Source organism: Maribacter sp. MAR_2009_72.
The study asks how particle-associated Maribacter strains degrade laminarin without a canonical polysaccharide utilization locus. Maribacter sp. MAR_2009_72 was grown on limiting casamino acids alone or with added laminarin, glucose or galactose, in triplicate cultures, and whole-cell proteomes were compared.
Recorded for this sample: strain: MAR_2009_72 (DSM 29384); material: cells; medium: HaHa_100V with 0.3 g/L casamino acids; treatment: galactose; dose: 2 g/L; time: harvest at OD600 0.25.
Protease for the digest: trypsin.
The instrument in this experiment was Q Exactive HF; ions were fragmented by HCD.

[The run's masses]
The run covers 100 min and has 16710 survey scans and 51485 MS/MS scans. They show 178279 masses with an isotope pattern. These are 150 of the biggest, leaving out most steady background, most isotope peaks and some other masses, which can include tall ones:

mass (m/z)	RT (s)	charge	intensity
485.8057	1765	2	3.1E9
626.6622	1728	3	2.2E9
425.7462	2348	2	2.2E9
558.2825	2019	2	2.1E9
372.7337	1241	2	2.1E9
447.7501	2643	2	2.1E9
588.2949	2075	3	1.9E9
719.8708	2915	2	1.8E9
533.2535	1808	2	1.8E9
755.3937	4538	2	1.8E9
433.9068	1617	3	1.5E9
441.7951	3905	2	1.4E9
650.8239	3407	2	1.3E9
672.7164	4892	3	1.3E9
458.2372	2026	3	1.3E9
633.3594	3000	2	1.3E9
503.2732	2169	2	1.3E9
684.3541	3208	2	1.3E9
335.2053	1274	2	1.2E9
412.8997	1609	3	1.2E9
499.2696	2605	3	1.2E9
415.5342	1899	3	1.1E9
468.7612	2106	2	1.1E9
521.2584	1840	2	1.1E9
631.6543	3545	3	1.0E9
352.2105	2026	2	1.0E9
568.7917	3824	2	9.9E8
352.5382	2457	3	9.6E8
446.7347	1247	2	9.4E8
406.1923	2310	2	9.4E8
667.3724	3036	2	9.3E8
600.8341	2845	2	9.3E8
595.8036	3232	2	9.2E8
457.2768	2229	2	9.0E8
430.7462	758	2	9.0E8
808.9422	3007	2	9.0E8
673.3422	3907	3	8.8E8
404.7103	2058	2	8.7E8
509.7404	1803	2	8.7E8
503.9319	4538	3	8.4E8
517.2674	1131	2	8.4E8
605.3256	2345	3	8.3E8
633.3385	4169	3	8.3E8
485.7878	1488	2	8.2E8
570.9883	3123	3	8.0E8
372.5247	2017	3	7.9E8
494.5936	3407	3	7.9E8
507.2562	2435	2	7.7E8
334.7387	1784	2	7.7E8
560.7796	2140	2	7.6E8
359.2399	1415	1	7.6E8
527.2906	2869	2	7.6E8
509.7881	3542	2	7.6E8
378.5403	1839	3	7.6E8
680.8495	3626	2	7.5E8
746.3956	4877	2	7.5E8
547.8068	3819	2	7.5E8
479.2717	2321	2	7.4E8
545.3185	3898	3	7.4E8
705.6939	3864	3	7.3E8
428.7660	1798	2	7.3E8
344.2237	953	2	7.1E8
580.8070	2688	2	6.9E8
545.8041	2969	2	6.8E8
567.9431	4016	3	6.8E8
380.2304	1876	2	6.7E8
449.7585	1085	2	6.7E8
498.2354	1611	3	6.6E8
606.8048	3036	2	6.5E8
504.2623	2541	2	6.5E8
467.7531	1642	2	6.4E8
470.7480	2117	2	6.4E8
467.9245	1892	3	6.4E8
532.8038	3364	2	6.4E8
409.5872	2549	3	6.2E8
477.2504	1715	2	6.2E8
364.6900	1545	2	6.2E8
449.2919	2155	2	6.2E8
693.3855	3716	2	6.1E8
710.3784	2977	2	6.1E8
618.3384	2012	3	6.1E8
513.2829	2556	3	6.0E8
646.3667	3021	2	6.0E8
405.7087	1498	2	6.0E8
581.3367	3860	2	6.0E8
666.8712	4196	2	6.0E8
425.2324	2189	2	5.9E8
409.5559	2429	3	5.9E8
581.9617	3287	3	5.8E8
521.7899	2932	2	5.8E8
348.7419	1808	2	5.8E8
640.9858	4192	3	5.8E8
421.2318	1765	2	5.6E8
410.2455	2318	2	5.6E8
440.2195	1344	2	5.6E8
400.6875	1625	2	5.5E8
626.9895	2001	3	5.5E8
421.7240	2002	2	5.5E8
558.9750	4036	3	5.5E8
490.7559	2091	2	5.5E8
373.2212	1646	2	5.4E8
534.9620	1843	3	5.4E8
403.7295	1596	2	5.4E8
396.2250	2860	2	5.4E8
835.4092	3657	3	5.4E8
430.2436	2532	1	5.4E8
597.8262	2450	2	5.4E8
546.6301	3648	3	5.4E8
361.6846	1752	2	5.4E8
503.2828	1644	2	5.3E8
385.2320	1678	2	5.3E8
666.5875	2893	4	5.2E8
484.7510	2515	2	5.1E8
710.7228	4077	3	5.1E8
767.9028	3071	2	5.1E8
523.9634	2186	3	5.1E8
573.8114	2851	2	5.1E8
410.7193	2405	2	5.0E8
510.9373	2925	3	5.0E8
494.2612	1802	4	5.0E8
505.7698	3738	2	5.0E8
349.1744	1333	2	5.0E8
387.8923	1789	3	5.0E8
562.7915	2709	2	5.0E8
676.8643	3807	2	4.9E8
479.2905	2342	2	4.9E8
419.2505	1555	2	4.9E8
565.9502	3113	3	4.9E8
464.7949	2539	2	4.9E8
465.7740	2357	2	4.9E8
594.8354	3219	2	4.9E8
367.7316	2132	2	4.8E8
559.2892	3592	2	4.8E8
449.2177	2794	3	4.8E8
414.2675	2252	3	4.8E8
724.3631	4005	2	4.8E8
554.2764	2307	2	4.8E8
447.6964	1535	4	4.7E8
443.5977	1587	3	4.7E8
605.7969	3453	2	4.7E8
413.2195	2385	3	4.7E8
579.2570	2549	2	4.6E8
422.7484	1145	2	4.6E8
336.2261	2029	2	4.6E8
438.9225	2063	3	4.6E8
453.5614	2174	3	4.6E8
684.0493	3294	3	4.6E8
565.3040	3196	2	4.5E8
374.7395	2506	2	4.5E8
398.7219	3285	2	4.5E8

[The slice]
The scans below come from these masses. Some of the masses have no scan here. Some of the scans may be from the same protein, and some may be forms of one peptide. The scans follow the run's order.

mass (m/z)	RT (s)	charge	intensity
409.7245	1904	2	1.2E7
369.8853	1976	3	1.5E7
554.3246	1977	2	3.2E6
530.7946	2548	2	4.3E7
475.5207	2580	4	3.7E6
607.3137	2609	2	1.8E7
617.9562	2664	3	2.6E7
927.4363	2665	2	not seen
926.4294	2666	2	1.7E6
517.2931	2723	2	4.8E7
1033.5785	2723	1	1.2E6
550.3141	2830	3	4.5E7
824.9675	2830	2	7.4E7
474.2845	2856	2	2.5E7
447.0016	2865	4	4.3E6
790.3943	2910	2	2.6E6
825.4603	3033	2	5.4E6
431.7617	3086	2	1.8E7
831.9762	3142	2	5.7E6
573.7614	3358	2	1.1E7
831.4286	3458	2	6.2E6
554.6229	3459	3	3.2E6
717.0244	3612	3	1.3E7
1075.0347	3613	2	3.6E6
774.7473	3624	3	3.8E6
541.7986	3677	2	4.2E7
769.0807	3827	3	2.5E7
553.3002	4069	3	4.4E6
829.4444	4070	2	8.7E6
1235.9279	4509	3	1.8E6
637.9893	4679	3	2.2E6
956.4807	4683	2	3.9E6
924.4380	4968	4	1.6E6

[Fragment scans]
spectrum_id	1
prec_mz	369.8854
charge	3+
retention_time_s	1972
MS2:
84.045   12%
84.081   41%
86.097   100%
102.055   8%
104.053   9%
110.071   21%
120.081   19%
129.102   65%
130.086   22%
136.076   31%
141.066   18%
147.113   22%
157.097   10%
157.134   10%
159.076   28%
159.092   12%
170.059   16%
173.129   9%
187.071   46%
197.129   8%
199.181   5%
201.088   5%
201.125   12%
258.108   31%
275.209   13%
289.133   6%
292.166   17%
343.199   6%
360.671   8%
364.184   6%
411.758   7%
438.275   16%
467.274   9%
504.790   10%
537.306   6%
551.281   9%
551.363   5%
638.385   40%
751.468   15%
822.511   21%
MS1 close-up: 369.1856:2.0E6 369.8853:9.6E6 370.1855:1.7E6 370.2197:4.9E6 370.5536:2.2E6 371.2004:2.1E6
Best candidate: VGEALSLYKK (prob. 99%)
Peak labels: 147.11 y1; 275.21 y2; 438.28 y3; 551.36 y4; 638.39 y5; 751.47 y6; 822.51 y7; 411.76 y7^2; 504.79 y9^2; 157.10 b2; 130.09 y1-NH3; 467.27 y8-H2O^2; 129.10 a2; 159.08 GE-CO internal; 173.13 LS-CO internal; 187.07 GE internal; 201.09 EA internal; 201.13 LS internal; 258.11 GEA internal; 292.17 YK internal; 364.18 SLY internal; 84.05 imm. E-H2O; 84.08 imm. K-NH3; 86.10 imm. L/I; 102.06 imm. E; 136.08 imm. Y

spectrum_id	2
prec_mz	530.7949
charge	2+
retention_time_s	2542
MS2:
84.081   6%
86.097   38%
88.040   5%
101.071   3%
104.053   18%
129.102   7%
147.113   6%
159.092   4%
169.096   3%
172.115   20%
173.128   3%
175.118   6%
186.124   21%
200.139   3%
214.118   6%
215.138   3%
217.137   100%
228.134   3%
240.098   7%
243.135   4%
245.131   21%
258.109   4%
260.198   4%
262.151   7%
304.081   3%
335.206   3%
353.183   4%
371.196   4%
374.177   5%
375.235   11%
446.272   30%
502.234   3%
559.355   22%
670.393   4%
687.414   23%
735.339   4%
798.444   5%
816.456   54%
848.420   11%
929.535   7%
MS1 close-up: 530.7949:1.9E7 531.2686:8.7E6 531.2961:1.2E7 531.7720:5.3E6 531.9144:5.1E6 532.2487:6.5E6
Best candidate: MIEQIALSR (prob. 99%)
Peak labels: 175.12 y1; 262.15 y2; 375.24 y3; 446.27 y4; 559.36 y5; 687.41 y6; 816.46 y7; 929.54 y8; 245.13 b2; 374.18 b3; 502.23 b4; 670.39 y6-NH3; 335.21 y6-H2O^2; 798.44 y7-H2O; 217.14 a2; 215.14 IE-CO internal; 240.10 EQ-H2O internal; 243.14 IE internal; 258.11 EQ internal; 86.10 imm. L/I; 101.07 imm. Q; 104.05 imm. M

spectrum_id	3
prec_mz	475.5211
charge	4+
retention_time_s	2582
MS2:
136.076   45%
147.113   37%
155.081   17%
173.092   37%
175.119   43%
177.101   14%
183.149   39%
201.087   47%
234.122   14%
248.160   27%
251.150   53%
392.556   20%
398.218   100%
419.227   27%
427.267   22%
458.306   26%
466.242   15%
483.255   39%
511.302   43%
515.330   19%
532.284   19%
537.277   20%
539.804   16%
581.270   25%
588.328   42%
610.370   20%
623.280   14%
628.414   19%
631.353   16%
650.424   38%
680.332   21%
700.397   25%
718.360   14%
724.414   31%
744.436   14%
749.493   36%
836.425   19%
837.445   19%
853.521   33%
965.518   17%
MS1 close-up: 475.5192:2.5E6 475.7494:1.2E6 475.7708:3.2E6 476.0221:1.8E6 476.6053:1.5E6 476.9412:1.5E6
Best candidate: IHFIVNPIAGHGNAPLTK (prob. 99%)
Peak labels: 147.11 y1; 248.16 y2; 700.40 y7; 419.23 y8^2; 965.52 y10; 483.26 y10^2; 539.80 y11^2; 588.33 y12^2; 392.56 y12^3; 251.15 b2; 398.22 b3; 511.30 b4; 610.37 b5; 724.41 b6

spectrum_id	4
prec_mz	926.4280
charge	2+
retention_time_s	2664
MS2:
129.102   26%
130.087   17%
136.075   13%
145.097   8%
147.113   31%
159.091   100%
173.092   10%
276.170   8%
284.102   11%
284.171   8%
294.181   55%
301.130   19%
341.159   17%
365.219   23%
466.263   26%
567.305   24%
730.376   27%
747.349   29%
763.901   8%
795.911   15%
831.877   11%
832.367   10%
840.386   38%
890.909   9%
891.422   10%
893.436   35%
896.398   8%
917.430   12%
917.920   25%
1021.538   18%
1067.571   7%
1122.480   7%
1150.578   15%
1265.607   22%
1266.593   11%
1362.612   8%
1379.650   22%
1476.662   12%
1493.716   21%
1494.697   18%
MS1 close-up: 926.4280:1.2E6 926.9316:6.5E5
Best candidate: ATWNNDEKYYTTAFK (prob. 99%)
Peak labels: 147.11 y1; 294.18 y2; 365.22 y3; 466.26 y4; 567.31 y5; 730.38 y6; 893.44 y7; 1021.54 y8; 1150.58 y9; 1265.61 y10; 1379.65 y11; 747.35 y12^2; 840.39 y13^2; 890.91 y14^2; 173.09 b2; 1122.48 b9; 129.10 y1-H2O; 130.09 y1-NH3; 276.17 y2-H2O; 1362.61 y11-NH3; 1476.66 y12-NH3; 831.88 y13-NH3^2; 341.16 b3-H2O; 145.10 a2; 917.43 prec-H2O^2; 917.92 prec-NH3^2; 301.13 WN internal; 136.08 imm. Y; 159.09 imm. W

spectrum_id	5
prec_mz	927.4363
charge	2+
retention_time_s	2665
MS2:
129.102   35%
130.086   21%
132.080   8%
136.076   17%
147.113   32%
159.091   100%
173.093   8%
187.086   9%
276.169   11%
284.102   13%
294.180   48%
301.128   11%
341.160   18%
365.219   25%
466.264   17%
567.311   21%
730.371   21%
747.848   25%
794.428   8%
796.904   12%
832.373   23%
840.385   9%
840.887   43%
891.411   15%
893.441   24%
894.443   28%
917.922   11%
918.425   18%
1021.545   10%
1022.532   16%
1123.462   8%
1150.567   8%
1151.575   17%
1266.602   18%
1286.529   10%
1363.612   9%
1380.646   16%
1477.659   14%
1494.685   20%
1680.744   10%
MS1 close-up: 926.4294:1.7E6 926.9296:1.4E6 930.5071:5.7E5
Best candidate: ATWNN[+0.9840]DEKYYTTAFK via the M+1 peak (prob. 80%); alternatively ATWN[+0.9840]NDEKYYTTAFK via the M+1 peak (prob. 5%)
Peak labels, assuming the first: 147.11 y1; 294.18 y2; 365.22 y3; 466.26 y4; 567.31 y5; 730.37 y6; 893.44 y7; 1021.55 y8; 1150.57 y9; 1380.65 y11; 1494.69 y12; 747.85 y12^2; 1680.74 y13; 840.89 y13^2; 891.41 y14^2; 173.09 b2; 1123.46 b9; 1286.53 b10; 129.10 y1-H2O; 130.09 y1-NH3; 276.17 y2-H2O; 1363.61 y11-NH3; 1477.66 y12-NH3; 832.37 y13-NH3^2; 341.16 b3-H2O; 917.92 prec-H2O^2; 918.43 prec-NH3^2; 301.13 WN internal; 136.08 imm. Y; 159.09 imm. W; 894.44 y7 isotope; 1151.58 y9 isotope

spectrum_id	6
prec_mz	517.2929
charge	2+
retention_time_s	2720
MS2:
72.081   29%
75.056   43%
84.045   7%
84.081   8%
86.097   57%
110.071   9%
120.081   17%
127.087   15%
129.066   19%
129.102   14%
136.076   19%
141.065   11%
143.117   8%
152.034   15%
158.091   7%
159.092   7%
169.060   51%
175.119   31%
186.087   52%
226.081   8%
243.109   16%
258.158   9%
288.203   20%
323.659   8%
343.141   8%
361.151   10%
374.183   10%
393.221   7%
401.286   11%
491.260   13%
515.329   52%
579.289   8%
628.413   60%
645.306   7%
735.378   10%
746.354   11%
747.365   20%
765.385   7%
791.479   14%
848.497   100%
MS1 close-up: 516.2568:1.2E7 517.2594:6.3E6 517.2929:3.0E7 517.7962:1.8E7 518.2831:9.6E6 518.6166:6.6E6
Best candidate: GQGYINILR (prob. 99%)
Peak labels: 175.12 y1; 288.20 y2; 401.29 y3; 515.33 y4; 628.41 y5; 791.48 y6; 848.50 y7; 186.09 b2; 243.11 b3; 169.06 b2-NH3; 226.08 b3-NH3; 158.09 a2; 84.05 imm. Q-NH3; 86.10 imm. L/I; 136.08 imm. Y

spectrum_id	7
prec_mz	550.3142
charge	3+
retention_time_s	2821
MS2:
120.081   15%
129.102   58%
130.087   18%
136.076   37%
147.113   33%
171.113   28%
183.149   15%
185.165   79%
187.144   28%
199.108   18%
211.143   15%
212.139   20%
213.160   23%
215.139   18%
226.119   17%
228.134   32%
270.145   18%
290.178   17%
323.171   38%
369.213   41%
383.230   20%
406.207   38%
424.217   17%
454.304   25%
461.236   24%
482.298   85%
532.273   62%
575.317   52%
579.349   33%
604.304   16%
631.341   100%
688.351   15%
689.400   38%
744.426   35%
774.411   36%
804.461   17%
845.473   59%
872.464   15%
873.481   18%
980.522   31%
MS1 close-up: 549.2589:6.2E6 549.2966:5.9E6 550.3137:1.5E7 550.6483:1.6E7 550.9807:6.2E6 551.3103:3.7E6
Best candidate: LPTAVPPQTLVANAEK (prob. 99%)
Peak labels: 147.11 y1; 461.24 y4; 532.27 y5; 631.34 y6; 744.43 y7; 845.47 y8; 211.14 b2; 383.23 b4; 482.30 b5; 579.35 b6; 804.46 b8; 129.10 y1-H2O; 130.09 y1-NH3; 575.32 y11-H2O^2; 183.15 a2; 454.30 a5; 171.11 AV internal; 185.17 LV-CO internal; 187.14 TL-CO internal; 199.11 PT internal; 213.16 LV internal; 215.14 TL internal; 226.12 PQ internal; 270.15 PTA internal; 323.17 PPQ internal; 369.21 PTAV internal; 424.22 PPQT internal

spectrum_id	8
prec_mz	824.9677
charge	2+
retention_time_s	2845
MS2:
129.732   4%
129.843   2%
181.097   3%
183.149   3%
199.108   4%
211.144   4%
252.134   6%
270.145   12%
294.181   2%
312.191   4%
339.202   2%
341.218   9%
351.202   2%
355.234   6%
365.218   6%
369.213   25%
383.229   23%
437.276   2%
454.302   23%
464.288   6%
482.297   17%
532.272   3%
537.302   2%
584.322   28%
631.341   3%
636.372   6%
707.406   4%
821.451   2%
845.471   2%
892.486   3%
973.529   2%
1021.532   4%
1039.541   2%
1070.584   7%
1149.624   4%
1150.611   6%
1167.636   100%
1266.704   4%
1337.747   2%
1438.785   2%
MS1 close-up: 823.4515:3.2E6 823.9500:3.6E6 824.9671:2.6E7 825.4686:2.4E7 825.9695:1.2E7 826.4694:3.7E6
The same neutral mass as scan 7, at another charge and at about the same time. The peaks in common include that scan's b2, b4, b5, y5, y6 and y8.
Best candidate: LPTAVPPQTLVANAEK (prob. 99%)
Peak labels: 532.27 y5; 631.34 y6; 845.47 y8; 973.53 y9; 1070.58 y10; 1167.64 y11; 584.32 y11^2; 1266.70 y12; 1337.75 y13; 1438.79 y14; 211.14 b2; 312.19 b3; 383.23 b4; 482.30 b5; 1149.62 y11-H2O; 1150.61 y11-NH3; 294.18 b3-H2O; 365.22 b4-H2O; 464.29 b5-H2O; 183.15 a2; 355.23 a4; 454.30 a5; 181.10 PT-H2O internal; 199.11 PT internal; 252.13 PTA-H2O internal; 270.15 PTA internal; 369.21 PTAV internal; 537.30 PPQTL internal; 636.37 PPQTLV internal

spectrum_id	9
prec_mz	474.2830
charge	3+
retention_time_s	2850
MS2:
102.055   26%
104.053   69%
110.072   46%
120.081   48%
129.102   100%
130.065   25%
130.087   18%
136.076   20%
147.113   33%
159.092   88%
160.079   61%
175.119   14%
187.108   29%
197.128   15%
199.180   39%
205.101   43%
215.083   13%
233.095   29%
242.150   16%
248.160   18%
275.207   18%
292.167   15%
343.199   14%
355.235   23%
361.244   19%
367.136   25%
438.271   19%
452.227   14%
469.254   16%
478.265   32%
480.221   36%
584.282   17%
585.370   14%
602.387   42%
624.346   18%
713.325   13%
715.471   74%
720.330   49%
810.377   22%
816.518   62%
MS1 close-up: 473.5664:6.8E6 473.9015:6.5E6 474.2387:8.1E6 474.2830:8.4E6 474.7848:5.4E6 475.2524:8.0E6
Best candidate: unidentified

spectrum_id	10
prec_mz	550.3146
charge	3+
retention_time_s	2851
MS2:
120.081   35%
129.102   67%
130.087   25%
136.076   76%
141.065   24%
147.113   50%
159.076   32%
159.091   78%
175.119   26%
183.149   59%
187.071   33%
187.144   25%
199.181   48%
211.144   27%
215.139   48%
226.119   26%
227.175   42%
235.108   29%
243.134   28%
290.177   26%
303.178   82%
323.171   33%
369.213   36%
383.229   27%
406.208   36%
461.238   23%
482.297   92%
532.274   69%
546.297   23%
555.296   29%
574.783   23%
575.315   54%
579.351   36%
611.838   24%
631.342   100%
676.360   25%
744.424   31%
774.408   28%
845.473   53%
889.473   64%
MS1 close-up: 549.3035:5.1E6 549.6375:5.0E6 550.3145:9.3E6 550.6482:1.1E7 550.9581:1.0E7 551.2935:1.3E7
The same neutral mass as scan 8, in a different charge state and at about the same time. The peaks in common include that scan's b2, b4, b5, y5, y6 and y8.
Best candidate: LPTAVPPQTLVANAEK (prob. 99%)
Peak labels: 147.11 y1; 461.24 y4; 532.27 y5; 631.34 y6; 744.42 y7; 845.47 y8; 211.14 b2; 383.23 b4; 482.30 b5; 579.35 b6; 129.10 y1-H2O; 130.09 y1-NH3; 575.32 y11-H2O^2; 183.15 a2; 323.17 PPQ internal; 369.21 PTAV internal

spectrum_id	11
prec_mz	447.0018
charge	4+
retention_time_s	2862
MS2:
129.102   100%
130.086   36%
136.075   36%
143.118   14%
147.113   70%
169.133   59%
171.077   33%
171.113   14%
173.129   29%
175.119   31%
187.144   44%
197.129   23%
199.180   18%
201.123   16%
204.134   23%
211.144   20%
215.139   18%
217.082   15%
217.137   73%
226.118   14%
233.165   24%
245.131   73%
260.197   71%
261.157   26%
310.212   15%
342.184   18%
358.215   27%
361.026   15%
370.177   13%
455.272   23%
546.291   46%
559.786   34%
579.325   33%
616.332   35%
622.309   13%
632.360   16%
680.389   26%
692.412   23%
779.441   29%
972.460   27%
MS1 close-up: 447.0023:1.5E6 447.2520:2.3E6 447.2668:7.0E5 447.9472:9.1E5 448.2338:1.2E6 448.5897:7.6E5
Best candidate: IMIPVLDEQDKKDIK (prob. 99%)
Peak labels: 147.11 y1; 260.20 y2; 211.14 y5^3; 559.79 y9^2; 616.33 y10^2; 245.13 b2; 358.22 b3; 455.27 b4; 129.10 y1-H2O; 130.09 y1-NH3; 217.14 a2; 310.21 IPV internal; 342.18 MIP internal

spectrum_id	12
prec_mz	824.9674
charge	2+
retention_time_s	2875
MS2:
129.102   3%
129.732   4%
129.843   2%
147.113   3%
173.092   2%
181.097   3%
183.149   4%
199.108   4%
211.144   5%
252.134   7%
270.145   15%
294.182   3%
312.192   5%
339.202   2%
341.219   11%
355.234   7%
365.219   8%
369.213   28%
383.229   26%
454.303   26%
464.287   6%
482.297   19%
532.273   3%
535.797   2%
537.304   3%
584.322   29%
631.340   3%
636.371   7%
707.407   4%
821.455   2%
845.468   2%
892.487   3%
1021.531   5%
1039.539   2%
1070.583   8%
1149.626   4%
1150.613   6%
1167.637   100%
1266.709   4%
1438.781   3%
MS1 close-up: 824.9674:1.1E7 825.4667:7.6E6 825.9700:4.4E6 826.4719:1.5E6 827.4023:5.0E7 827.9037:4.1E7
The same neutral mass as scan 7, in a different charge state. Shared peaks include that scan's b2, b4, b5, y1, y5, y6 and y8.
Best candidate: LPTAVPPQTLVANAEK (prob. 99%)
Peak labels: 147.11 y1; 532.27 y5; 631.34 y6; 845.47 y8; 1070.58 y10; 535.80 y10^2; 1167.64 y11; 584.32 y11^2; 1266.71 y12; 1438.78 y14; 211.14 b2; 312.19 b3; 383.23 b4; 482.30 b5; 129.10 y1-H2O; 1149.63 y11-H2O; 1150.61 y11-NH3; 294.18 b3-H2O; 365.22 b4-H2O; 464.29 b5-H2O; 183.15 a2; 355.23 a4; 454.30 a5; 173.09 TA internal; 181.10 PT-H2O internal; 199.11 PT internal; 252.13 PTA-H2O internal; 270.15 PTA internal; 369.21 PTAV internal; 537.30 PPQTL internal; 636.37 PPQTLV internal

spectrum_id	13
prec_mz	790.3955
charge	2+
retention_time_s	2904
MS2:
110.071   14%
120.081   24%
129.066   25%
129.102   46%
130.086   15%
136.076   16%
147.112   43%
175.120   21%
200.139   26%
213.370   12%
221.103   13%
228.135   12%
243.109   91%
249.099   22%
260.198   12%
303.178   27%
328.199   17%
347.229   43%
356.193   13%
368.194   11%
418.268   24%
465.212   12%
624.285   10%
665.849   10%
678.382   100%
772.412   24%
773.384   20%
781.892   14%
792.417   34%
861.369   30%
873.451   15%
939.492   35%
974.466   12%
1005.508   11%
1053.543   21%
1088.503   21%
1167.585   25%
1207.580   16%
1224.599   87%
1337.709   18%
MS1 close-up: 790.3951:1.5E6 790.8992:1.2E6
Best candidate: GANLGNNFNPYASLK (prob. 99%)
Peak labels: 147.11 y1; 260.20 y2; 347.23 y3; 418.27 y4; 678.38 y6; 792.42 y7; 939.49 y8; 1053.54 y9; 1167.59 y10; 1224.60 y11; 1337.71 y12; 129.07 b2; 243.11 b3; 356.19 b4; 129.10 y1-H2O; 130.09 y1-NH3; 1207.58 y11-NH3; 624.29 b7-NH3; 328.20 a4; 781.89 prec-NH3^2; 200.14 NL-CO internal; 228.14 NL internal; 120.08 imm. F; 136.08 imm. Y

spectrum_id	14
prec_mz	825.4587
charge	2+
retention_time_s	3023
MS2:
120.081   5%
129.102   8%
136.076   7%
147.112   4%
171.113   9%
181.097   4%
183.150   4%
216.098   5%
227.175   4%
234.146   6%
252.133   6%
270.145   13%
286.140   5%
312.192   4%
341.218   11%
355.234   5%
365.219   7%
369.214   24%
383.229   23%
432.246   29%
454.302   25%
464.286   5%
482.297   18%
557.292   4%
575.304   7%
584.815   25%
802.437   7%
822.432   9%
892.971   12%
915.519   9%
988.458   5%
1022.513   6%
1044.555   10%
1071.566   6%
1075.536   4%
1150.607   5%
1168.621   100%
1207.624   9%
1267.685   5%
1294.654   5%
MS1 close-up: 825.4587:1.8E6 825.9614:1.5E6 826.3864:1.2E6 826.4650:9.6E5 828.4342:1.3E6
Best candidate: LPTAVPPQTLVAN[+0.9840]AEK (prob. 45%); alternatively LPTAVPPQ[+0.9840]TLVANAEK (prob. 40%)
Too few site-determining ions to place the modification firmly.
Peak labels, assuming the first: 147.11 y1; 1071.57 y10; 1168.62 y11; 584.82 y11^2; 1267.69 y12; 312.19 b3; 383.23 b4; 482.30 b5; 129.10 y1-H2O; 1150.61 y11-H2O; 365.22 b4-H2O; 464.29 b5-H2O; 183.15 a2; 355.23 a4; 454.30 a5; 171.11 AV internal; 252.13 PTA-H2O internal; 270.15 PTA internal; 286.14 VAN[+0.9840] internal; 369.21 PTAV internal

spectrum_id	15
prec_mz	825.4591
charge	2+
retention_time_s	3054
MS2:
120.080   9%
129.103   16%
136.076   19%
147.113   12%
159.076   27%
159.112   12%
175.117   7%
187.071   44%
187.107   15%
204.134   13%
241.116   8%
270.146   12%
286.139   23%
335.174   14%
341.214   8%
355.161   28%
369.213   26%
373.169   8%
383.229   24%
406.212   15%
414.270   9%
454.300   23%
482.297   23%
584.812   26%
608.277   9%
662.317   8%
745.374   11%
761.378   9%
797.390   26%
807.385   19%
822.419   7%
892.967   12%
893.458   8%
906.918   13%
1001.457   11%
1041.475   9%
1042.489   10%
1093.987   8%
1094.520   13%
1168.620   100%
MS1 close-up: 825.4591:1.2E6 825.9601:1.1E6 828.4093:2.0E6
Best candidate: LPTAVPPQTLVAN[+0.9840]AEK (prob. 20%); alternatively LPTAVPPQ[+0.9840]TLVANAEK (prob. 15%)
Too few site-determining ions to place the modification firmly.
Peak labels, assuming the first: 147.11 y1; 1168.62 y11; 584.81 y11^2; 383.23 b4; 482.30 b5; 129.10 y1-H2O; 454.30 a5; 270.15 PTA internal; 286.14 VAN[+0.9840] internal; 369.21 PTAV internal

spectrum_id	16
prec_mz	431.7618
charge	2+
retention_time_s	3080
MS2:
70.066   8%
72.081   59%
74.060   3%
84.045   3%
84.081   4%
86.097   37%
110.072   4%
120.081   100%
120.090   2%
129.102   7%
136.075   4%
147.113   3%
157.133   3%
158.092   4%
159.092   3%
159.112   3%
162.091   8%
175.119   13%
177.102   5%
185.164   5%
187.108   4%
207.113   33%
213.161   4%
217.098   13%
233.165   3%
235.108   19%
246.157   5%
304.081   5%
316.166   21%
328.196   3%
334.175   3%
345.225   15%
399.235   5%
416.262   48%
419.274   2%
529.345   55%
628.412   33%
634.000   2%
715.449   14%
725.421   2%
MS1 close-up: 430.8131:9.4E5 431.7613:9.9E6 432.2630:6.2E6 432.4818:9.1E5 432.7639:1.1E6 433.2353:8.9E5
Best candidate: FSVLAGLR (prob. 99%)
Peak labels: 175.12 y1; 345.23 y3; 416.26 y4; 529.35 y5; 628.41 y6; 715.45 y7; 235.11 b2; 334.18 b3; 158.09 y1-NH3; 328.20 y3-NH3; 399.24 y4-NH3; 217.10 b2-H2O; 316.17 b3-H2O; 207.11 a2; 159.11 SV-CO internal; 185.16 VL-CO internal; 187.11 SV internal; 213.16 VL internal; 72.08 imm. V; 86.10 imm. L/I; 120.08 imm. F

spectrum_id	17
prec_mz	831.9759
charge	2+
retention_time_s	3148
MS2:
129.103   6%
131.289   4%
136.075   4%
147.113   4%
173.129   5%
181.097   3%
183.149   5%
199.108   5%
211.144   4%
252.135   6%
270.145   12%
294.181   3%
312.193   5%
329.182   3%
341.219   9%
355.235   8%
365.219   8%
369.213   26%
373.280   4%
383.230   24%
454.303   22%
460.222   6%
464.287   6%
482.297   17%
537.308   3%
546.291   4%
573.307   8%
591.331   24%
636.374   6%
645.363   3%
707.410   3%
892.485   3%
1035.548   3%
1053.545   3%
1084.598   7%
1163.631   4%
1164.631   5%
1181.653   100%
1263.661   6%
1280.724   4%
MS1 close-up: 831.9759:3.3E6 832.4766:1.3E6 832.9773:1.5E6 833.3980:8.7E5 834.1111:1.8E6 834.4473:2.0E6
Relative to scan 10, this peptide measures about 14.02 Da heavier. Recurring here: that scan's b2, b4, b5 and y1. Moved by the same mass: that scan's y5 to 546.29, y6 to 645.36.
Best candidate: LPTAVPPQTLVANAE[+14.0157]K (prob. 80%)
Peak labels: 147.11 y1; 546.29 y5; 645.36 y6; 1084.60 y10; 1181.65 y11; 591.33 y11^2; 1280.72 y12; 211.14 b2; 312.19 b3; 383.23 b4; 482.30 b5; 129.10 y1-H2O; 1163.63 y11-H2O; 1164.63 y11-NH3; 294.18 b3-H2O; 365.22 b4-H2O; 464.29 b5-H2O; 183.15 a2; 355.24 a4; 454.30 a5; 181.10 PT-H2O internal; 199.11 PT internal; 252.14 PTA-H2O internal; 270.15 PTA internal; 369.21 PTAV internal; 537.31 PPQTL internal; 636.37 PPQTLV internal

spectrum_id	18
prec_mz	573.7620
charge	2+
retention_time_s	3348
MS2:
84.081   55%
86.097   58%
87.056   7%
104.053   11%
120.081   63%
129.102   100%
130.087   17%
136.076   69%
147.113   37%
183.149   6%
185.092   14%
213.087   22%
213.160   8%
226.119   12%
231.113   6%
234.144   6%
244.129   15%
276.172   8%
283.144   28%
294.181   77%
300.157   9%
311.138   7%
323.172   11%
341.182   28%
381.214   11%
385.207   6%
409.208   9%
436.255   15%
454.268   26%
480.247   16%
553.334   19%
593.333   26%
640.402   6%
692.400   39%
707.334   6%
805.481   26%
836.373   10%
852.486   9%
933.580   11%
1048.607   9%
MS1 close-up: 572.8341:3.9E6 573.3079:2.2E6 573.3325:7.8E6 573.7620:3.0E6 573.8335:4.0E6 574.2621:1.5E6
Best candidate: YFEYYFSK (prob. 99%)
Peak labels: 147.11 y1; 234.14 y2; 381.21 y3; 707.33 y5; 836.37 y6; 311.14 b2; 129.10 y1-H2O; 130.09 y1-NH3; 283.14 a2; 84.08 imm. K-NH3; 120.08 imm. F; 136.08 imm. Y

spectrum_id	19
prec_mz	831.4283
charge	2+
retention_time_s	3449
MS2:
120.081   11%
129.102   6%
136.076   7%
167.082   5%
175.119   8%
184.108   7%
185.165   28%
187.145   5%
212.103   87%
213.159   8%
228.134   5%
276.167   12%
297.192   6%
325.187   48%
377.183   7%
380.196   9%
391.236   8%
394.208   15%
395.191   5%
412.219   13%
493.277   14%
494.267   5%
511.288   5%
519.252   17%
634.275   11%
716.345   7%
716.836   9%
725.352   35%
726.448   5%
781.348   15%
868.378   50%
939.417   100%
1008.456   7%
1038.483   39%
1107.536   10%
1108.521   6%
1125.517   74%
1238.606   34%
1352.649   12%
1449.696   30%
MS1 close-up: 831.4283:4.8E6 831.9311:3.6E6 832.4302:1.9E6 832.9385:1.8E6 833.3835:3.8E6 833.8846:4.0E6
Best candidate: VIPNLSVASFDNETR (prob. 99%)
Peak labels: 175.12 y1; 276.17 y2; 519.25 y4; 634.28 y5; 781.35 y6; 868.38 y7; 939.42 y8; 1038.48 y9; 1125.52 y10; 1238.61 y11; 1352.65 y12; 1449.70 y13; 725.35 y13^2; 213.16 b2; 716.35 y13-H2O^2; 716.84 y13-NH3^2; 185.17 a2; 184.11 PN-CO internal; 212.10 PN internal; 228.13 NL internal; 325.19 IPN internal; 412.22 PNLS internal; 511.29 PNLSV internal; 120.08 imm. F

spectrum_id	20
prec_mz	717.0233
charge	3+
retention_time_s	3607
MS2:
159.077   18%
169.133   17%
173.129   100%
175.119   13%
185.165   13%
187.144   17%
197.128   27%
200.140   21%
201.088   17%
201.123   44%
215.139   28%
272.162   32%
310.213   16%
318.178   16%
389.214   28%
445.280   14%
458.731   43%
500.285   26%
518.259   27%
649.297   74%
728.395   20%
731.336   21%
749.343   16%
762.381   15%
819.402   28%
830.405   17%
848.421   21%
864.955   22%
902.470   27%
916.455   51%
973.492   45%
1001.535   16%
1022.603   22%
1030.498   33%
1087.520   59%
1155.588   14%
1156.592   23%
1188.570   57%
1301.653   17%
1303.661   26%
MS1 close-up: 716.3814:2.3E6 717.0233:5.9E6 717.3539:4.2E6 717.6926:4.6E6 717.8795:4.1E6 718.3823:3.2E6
Best candidate: SIAEAGYGVITGGGPGIMEAGNK (prob. 99%)
Peak labels: 318.18 y3; 389.21 y4; 518.26 y5; 649.30 y6; 762.38 y7; 819.40 y8; 916.46 y9; 458.73 y9^2; 1030.50 y11; 1087.52 y12; 1188.57 y13; 1301.65 y14; 201.12 b2; 272.16 b3; 749.34 b8; 848.42 b9; 731.34 b8-H2O; 830.41 b9-H2O; 173.13 a2; 159.08 TG internal; 187.14 IT-CO internal; 197.13 IT-H2O internal; 201.09 AE internal; 215.14 IT internal

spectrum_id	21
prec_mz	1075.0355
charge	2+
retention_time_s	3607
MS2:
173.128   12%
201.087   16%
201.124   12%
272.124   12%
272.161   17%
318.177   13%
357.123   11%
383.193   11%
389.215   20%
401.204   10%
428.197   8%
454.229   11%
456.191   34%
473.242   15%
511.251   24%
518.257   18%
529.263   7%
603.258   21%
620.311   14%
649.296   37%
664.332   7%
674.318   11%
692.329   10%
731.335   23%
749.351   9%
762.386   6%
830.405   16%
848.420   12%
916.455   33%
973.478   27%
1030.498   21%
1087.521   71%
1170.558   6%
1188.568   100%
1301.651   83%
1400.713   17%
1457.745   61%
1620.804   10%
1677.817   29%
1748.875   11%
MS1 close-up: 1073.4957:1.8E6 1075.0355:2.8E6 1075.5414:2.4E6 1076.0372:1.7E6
Same neutral mass as scan 20, in a different charge state and at about the same time. The peaks in common include scan 20's y5, y6, y7, y9, y11, y12, y13 and y14.
Best candidate: SIAEAGYGVITGGGPGIMEAGNK (prob. 99%)
Peak labels: 318.18 y3; 389.22 y4; 518.26 y5; 649.30 y6; 762.39 y7; 916.46 y9; 973.48 y10; 1030.50 y11; 1087.52 y12; 1188.57 y13; 1301.65 y14; 1400.71 y15; 1457.75 y16; 1620.80 y17; 1677.82 y18; 1748.88 y19; 201.12 b2; 272.16 b3; 401.20 b4; 529.26 b6; 692.33 b7; 749.35 b8; 848.42 b9; 1170.56 y13-H2O; 383.19 b4-H2O; 454.23 b5-H2O; 511.25 b6-H2O; 674.32 b7-H2O; 731.34 b8-H2O; 830.41 b9-H2O; 173.13 a2; 664.33 a7; 201.09 AE internal; 272.12 AEA internal

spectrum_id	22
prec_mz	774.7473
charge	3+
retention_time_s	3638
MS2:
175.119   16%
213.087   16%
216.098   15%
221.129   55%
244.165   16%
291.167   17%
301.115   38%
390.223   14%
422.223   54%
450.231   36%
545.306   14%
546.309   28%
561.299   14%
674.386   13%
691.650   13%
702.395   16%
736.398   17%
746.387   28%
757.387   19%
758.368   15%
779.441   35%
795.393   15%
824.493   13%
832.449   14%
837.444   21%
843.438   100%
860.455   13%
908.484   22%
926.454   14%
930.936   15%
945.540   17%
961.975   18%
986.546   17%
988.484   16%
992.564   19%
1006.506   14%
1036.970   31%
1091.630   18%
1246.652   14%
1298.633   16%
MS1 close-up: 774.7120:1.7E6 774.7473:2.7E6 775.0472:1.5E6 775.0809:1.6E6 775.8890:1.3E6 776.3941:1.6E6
Best candidate: IKEFVSQILEQYPPNAVAM[+15.9949]K via the M+1 peak (prob. 90%)
Peak labels: 746.39 y7; 843.44 y8; 422.22 y8^2; 1006.51 y9; 832.45 b7; 945.54 b8; 779.44 y8-CH4SO; 390.22 y8-CH4SO^2

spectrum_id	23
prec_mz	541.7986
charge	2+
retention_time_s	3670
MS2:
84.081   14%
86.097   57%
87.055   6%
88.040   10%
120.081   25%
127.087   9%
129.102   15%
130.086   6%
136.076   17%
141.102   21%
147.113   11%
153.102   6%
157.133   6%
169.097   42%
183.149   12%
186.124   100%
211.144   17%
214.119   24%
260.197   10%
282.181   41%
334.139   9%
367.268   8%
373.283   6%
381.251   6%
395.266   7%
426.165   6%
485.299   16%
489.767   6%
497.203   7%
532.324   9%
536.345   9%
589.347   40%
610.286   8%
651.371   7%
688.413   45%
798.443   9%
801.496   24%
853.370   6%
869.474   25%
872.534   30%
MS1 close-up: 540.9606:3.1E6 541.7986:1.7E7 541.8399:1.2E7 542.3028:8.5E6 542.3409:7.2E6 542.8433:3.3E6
Best candidate: NVAFDYLLK (prob. 99%)
Source protein: Transaldolase (SAMN05192545_1194, A0ABY0UB71, Maribacter dokdonensis)
Peak labels: 147.11 y1; 260.20 y2; 373.28 y3; 536.35 y4; 651.37 y5; 798.44 y6; 869.47 y7; 214.12 b2; 129.10 y1-H2O; 130.09 y1-NH3; 87.06 a1; 186.12 a2; 334.14 AFD internal; 426.17 FDY internal; 497.20 AFDY internal; 84.08 imm. K-NH3; 86.10 imm. L/I; 88.04 imm. D; 120.08 imm. F; 136.08 imm. Y
Another precursor seems to contribute: LPAIVGPIFR, charge 2, m/z 541.84; its peaks: 211.14 b2; 282.18 b3; 395.27 b4; 532.32 y4; 589.35 y5; 688.41 y6; 801.50 y7; 872.53 y8

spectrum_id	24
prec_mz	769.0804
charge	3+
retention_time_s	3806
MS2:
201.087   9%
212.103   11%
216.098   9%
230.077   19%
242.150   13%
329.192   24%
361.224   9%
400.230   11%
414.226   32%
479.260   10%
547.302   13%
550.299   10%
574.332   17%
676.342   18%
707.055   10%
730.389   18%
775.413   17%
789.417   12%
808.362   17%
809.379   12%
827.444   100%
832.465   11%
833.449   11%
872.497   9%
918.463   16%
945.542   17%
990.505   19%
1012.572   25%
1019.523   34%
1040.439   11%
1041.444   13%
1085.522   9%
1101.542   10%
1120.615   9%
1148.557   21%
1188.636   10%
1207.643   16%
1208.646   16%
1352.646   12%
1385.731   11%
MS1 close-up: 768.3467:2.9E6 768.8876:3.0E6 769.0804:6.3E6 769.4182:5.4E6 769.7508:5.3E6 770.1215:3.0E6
Best candidate: IKEFVSQILEQYPPNAVAMK (prob. 90%)
Peak labels: 730.39 y7; 827.44 y8; 414.23 y8^2; 990.51 y9; 832.47 b7; 945.54 b8; 1101.54 y10-NH3; 242.15 AVA internal; 479.26 PPNAV internal; 550.30 PPNAVA internal

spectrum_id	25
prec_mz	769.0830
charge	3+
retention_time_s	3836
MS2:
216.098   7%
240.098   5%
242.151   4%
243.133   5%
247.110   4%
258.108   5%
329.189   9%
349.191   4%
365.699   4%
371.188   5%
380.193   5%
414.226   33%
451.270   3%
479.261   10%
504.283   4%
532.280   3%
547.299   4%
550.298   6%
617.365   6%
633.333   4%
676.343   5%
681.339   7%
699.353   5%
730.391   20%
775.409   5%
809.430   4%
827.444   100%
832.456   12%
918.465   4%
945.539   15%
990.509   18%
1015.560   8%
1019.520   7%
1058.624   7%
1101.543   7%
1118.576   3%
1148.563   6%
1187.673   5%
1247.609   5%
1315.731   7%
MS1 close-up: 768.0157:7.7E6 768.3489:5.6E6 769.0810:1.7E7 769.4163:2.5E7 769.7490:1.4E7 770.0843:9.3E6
Same precursor as scan 24. Shared peaks include scan 24's b7, b8, y7, y8, y8^2 and y9.
Best candidate: IKEFVSQILEQYPPNAVAMK (prob. 99%)
Peak labels: 349.19 y3; 633.33 y6; 730.39 y7; 365.70 y7^2; 827.44 y8; 414.23 y8^2; 990.51 y9; 1118.58 y10; 1247.61 y11; 617.37 b5; 832.46 b7; 945.54 b8; 1058.62 b9; 1187.67 b10; 1315.73 b11; 1101.54 y10-NH3; 216.10 SQ internal; 240.10 EQ-H2O internal; 242.15 QI internal; 243.13 LE internal; 258.11 EQ internal; 380.19 PPNA internal; 479.26 PPNAV internal; 504.28 KEFV internal; 550.30 PPNAVA internal

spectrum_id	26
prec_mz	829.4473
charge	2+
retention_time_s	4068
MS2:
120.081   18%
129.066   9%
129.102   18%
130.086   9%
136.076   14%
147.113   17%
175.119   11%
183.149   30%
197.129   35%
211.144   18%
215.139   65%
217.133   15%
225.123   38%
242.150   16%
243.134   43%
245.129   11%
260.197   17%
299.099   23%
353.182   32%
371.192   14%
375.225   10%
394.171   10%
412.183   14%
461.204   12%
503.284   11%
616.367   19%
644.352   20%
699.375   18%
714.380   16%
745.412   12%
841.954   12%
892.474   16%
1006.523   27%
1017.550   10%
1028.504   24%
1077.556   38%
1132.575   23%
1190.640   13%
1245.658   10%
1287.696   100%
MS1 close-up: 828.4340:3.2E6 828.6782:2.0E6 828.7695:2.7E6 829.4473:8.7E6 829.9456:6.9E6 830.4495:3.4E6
Best candidate: ELQPLANFELQDIK (prob. 99%)
Peak labels: 147.11 y1; 260.20 y2; 375.23 y3; 503.28 y4; 616.37 y5; 745.41 y6; 892.47 y7; 1006.52 y8; 1077.56 y9; 1190.64 y10; 1287.70 y11; 644.35 y11^2; 243.13 b2; 371.19 b3; 129.10 y1-H2O; 130.09 y1-NH3; 699.38 y12-H2O^2; 225.12 b2-H2O; 353.18 b3-H2O; 215.14 a2; 183.15 PL-CO internal; 211.14 PL internal; 242.15 LQ internal; 120.08 imm. F

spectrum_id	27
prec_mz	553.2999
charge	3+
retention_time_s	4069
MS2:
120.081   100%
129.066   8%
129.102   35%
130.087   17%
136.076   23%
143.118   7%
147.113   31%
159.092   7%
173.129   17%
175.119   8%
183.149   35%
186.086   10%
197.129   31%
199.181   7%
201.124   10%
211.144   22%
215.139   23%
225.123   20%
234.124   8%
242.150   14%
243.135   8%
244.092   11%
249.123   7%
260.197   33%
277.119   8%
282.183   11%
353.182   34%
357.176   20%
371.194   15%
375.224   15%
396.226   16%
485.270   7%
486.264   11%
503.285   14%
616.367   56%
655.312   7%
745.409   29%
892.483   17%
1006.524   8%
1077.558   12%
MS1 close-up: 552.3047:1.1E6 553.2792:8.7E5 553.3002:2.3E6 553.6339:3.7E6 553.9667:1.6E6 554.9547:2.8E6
Same neutral mass as scan 26, in a different charge state and at about the same time. Recurring here: that scan's y2, y3, y4, y5, y6, y7, y8 and y9.
Best candidate: ELQPLANFELQDIK (prob. 99%)
Peak labels: 147.11 y1; 260.20 y2; 375.22 y3; 503.29 y4; 616.37 y5; 745.41 y6; 892.48 y7; 1006.52 y8; 1077.56 y9; 243.14 b2; 371.19 b3; 129.10 y1-H2O; 130.09 y1-NH3; 485.27 y4-H2O; 225.12 b2-H2O; 353.18 b3-H2O; 215.14 a2; 183.15 PL-CO internal; 186.09 AN internal; 211.14 PL internal; 242.15 LQ internal; 244.09 QD internal; 249.12 FE-CO internal; 277.12 FE internal; 282.18 PLA internal; 357.18 LQD internal; 396.23 PLAN internal; 120.08 imm. F

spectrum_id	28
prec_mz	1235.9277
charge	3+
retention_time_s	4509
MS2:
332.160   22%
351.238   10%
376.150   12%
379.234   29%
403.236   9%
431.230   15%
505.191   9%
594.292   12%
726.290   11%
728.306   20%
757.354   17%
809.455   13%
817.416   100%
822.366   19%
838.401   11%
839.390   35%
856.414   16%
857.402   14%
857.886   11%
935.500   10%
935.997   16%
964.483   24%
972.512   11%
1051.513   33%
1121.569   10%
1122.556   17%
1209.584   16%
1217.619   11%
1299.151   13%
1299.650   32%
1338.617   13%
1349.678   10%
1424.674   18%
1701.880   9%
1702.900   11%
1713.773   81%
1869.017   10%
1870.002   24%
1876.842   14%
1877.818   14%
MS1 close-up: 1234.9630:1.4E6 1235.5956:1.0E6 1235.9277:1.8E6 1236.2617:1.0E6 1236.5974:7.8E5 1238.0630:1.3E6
Best candidate: NNTGLNELPPAIPAYVYYPYDESASFPQTTTGGR via the M+2 peak (prob. 90%)
Peak labels: 817.42 y8; 964.48 y9; 1051.51 y10; 1122.56 y11; 1209.58 y12; 1338.62 y13; 1713.77 y16; 1876.84 y17; 1424.67 y26^2; 856.41 b8; 1121.57 b11; 838.40 b8-H2O; 839.39 b8-NH3; 1217.62 b12-NH3; 332.16 PAY internal; 376.15 PYD internal; 379.23 LPPA internal; 431.23 PAYV internal; 505.19 PYDE internal; 594.29 PAYVY internal; 757.35 PAYVYY internal

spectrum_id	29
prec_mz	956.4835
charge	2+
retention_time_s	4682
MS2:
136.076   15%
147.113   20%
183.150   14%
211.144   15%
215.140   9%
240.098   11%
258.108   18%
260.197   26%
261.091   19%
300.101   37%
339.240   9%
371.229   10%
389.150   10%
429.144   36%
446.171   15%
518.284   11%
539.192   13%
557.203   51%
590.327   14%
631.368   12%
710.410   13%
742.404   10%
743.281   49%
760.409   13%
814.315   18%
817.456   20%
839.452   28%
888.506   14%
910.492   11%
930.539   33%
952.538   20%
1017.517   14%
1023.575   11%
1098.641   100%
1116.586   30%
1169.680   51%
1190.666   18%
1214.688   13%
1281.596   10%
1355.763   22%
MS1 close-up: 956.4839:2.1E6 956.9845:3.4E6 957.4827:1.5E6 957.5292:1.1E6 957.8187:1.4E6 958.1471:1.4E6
Best candidate: [-17.0265]-QGMEQWAPLKEIEELK (prob. 99%)
Peak labels: 147.11 y1; 260.20 y2; 518.28 y4; 631.37 y5; 760.41 y6; 888.51 y7; 1098.64 y9; 1169.68 y10; 1355.76 y11; 300.10 b3; 429.14 b4; 557.20 b5; 743.28 b6; 814.32 b7; 1281.60 b11; 371.23 y3-H2O; 539.19 b5-H2O; 183.15 PL-CO internal; 211.14 PL internal; 240.10 EQ-H2O internal; 258.11 EQ internal; 261.09 ME internal; 339.24 PLK internal; 389.15 MEQ internal; 446.17 GMEQ internal; 710.41 PLKEIE internal

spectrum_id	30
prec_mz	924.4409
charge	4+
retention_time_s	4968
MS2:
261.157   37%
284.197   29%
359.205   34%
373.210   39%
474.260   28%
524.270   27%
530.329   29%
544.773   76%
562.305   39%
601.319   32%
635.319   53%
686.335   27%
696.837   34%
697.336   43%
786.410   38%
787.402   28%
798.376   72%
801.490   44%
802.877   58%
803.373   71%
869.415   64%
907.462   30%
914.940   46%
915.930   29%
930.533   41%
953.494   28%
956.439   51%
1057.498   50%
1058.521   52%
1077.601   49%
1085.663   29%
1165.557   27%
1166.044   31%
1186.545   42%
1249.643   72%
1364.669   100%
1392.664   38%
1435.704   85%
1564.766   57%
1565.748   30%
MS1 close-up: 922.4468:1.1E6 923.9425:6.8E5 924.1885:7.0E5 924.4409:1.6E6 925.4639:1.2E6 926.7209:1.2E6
Best candidate: no reliable match
A peptide near this m/z would explain some peaks: ALVEADGDFESAIEILR, charge 2, m/z 924.47; its peaks: 284.20 b3; 530.33 y4; 1077.60 y9; 1249.64 y11; 1364.67 y12; 1435.70 y13

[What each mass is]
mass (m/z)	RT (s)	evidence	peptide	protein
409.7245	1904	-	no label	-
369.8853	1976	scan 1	VGEALSLYKK	-
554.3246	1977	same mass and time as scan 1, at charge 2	VGEALSLYKK	-
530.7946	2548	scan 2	MIEQIALSR	-
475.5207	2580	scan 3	IHFIVNPIAGHGNAPLTK	-
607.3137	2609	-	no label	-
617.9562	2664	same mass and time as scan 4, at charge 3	ATWNNDEKYYTTAFK	-
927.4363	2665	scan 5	ATWNN[+0.9840]DEKYYTTAFK via the M+1 peak (uncertain)	-
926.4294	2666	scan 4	ATWNNDEKYYTTAFK	-
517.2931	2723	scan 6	GQGYINILR	-
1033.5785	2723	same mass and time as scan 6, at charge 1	GQGYINILR	-
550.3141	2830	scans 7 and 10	LPTAVPPQTLVANAEK	-
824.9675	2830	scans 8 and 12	LPTAVPPQTLVANAEK	-
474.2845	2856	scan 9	no label	-
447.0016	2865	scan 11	IMIPVLDEQDKKDIK	-
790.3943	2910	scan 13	GANLGNNFNPYASLK	-
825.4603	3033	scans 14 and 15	LPTAVPPQTLVAN[+0.9840]AEK (site uncertain)	-
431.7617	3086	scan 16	FSVLAGLR	-
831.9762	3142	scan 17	LPTAVPPQTLVANAE[+14.0157]K (uncertain)	-
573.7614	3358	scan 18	YFEYYFSK	-
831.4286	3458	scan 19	VIPNLSVASFDNETR	-
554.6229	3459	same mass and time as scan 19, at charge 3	VIPNLSVASFDNETR	-
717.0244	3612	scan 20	SIAEAGYGVITGGGPGIMEAGNK	-
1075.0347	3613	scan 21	SIAEAGYGVITGGGPGIMEAGNK	-
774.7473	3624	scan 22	IKEFVSQILEQYPPNAVAM[+15.9949]K via the M+1 peak	-
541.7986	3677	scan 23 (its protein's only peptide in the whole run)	NVAFDYLLK	Transaldolase (A0ABY0UB71) (rests on one peptide)
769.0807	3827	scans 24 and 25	IKEFVSQILEQYPPNAVAMK	-
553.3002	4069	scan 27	ELQPLANFELQDIK	-
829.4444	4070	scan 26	ELQPLANFELQDIK	-
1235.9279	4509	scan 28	NNTGLNELPPAIPAYVYYPYDESASFPQTTTGGR via the M+2 peak	-
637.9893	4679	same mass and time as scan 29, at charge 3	[-17.0265]-QGMEQWAPLKEIEELK	-
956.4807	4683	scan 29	[-17.0265]-QGMEQWAPLKEIEELK	-
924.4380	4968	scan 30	no label	-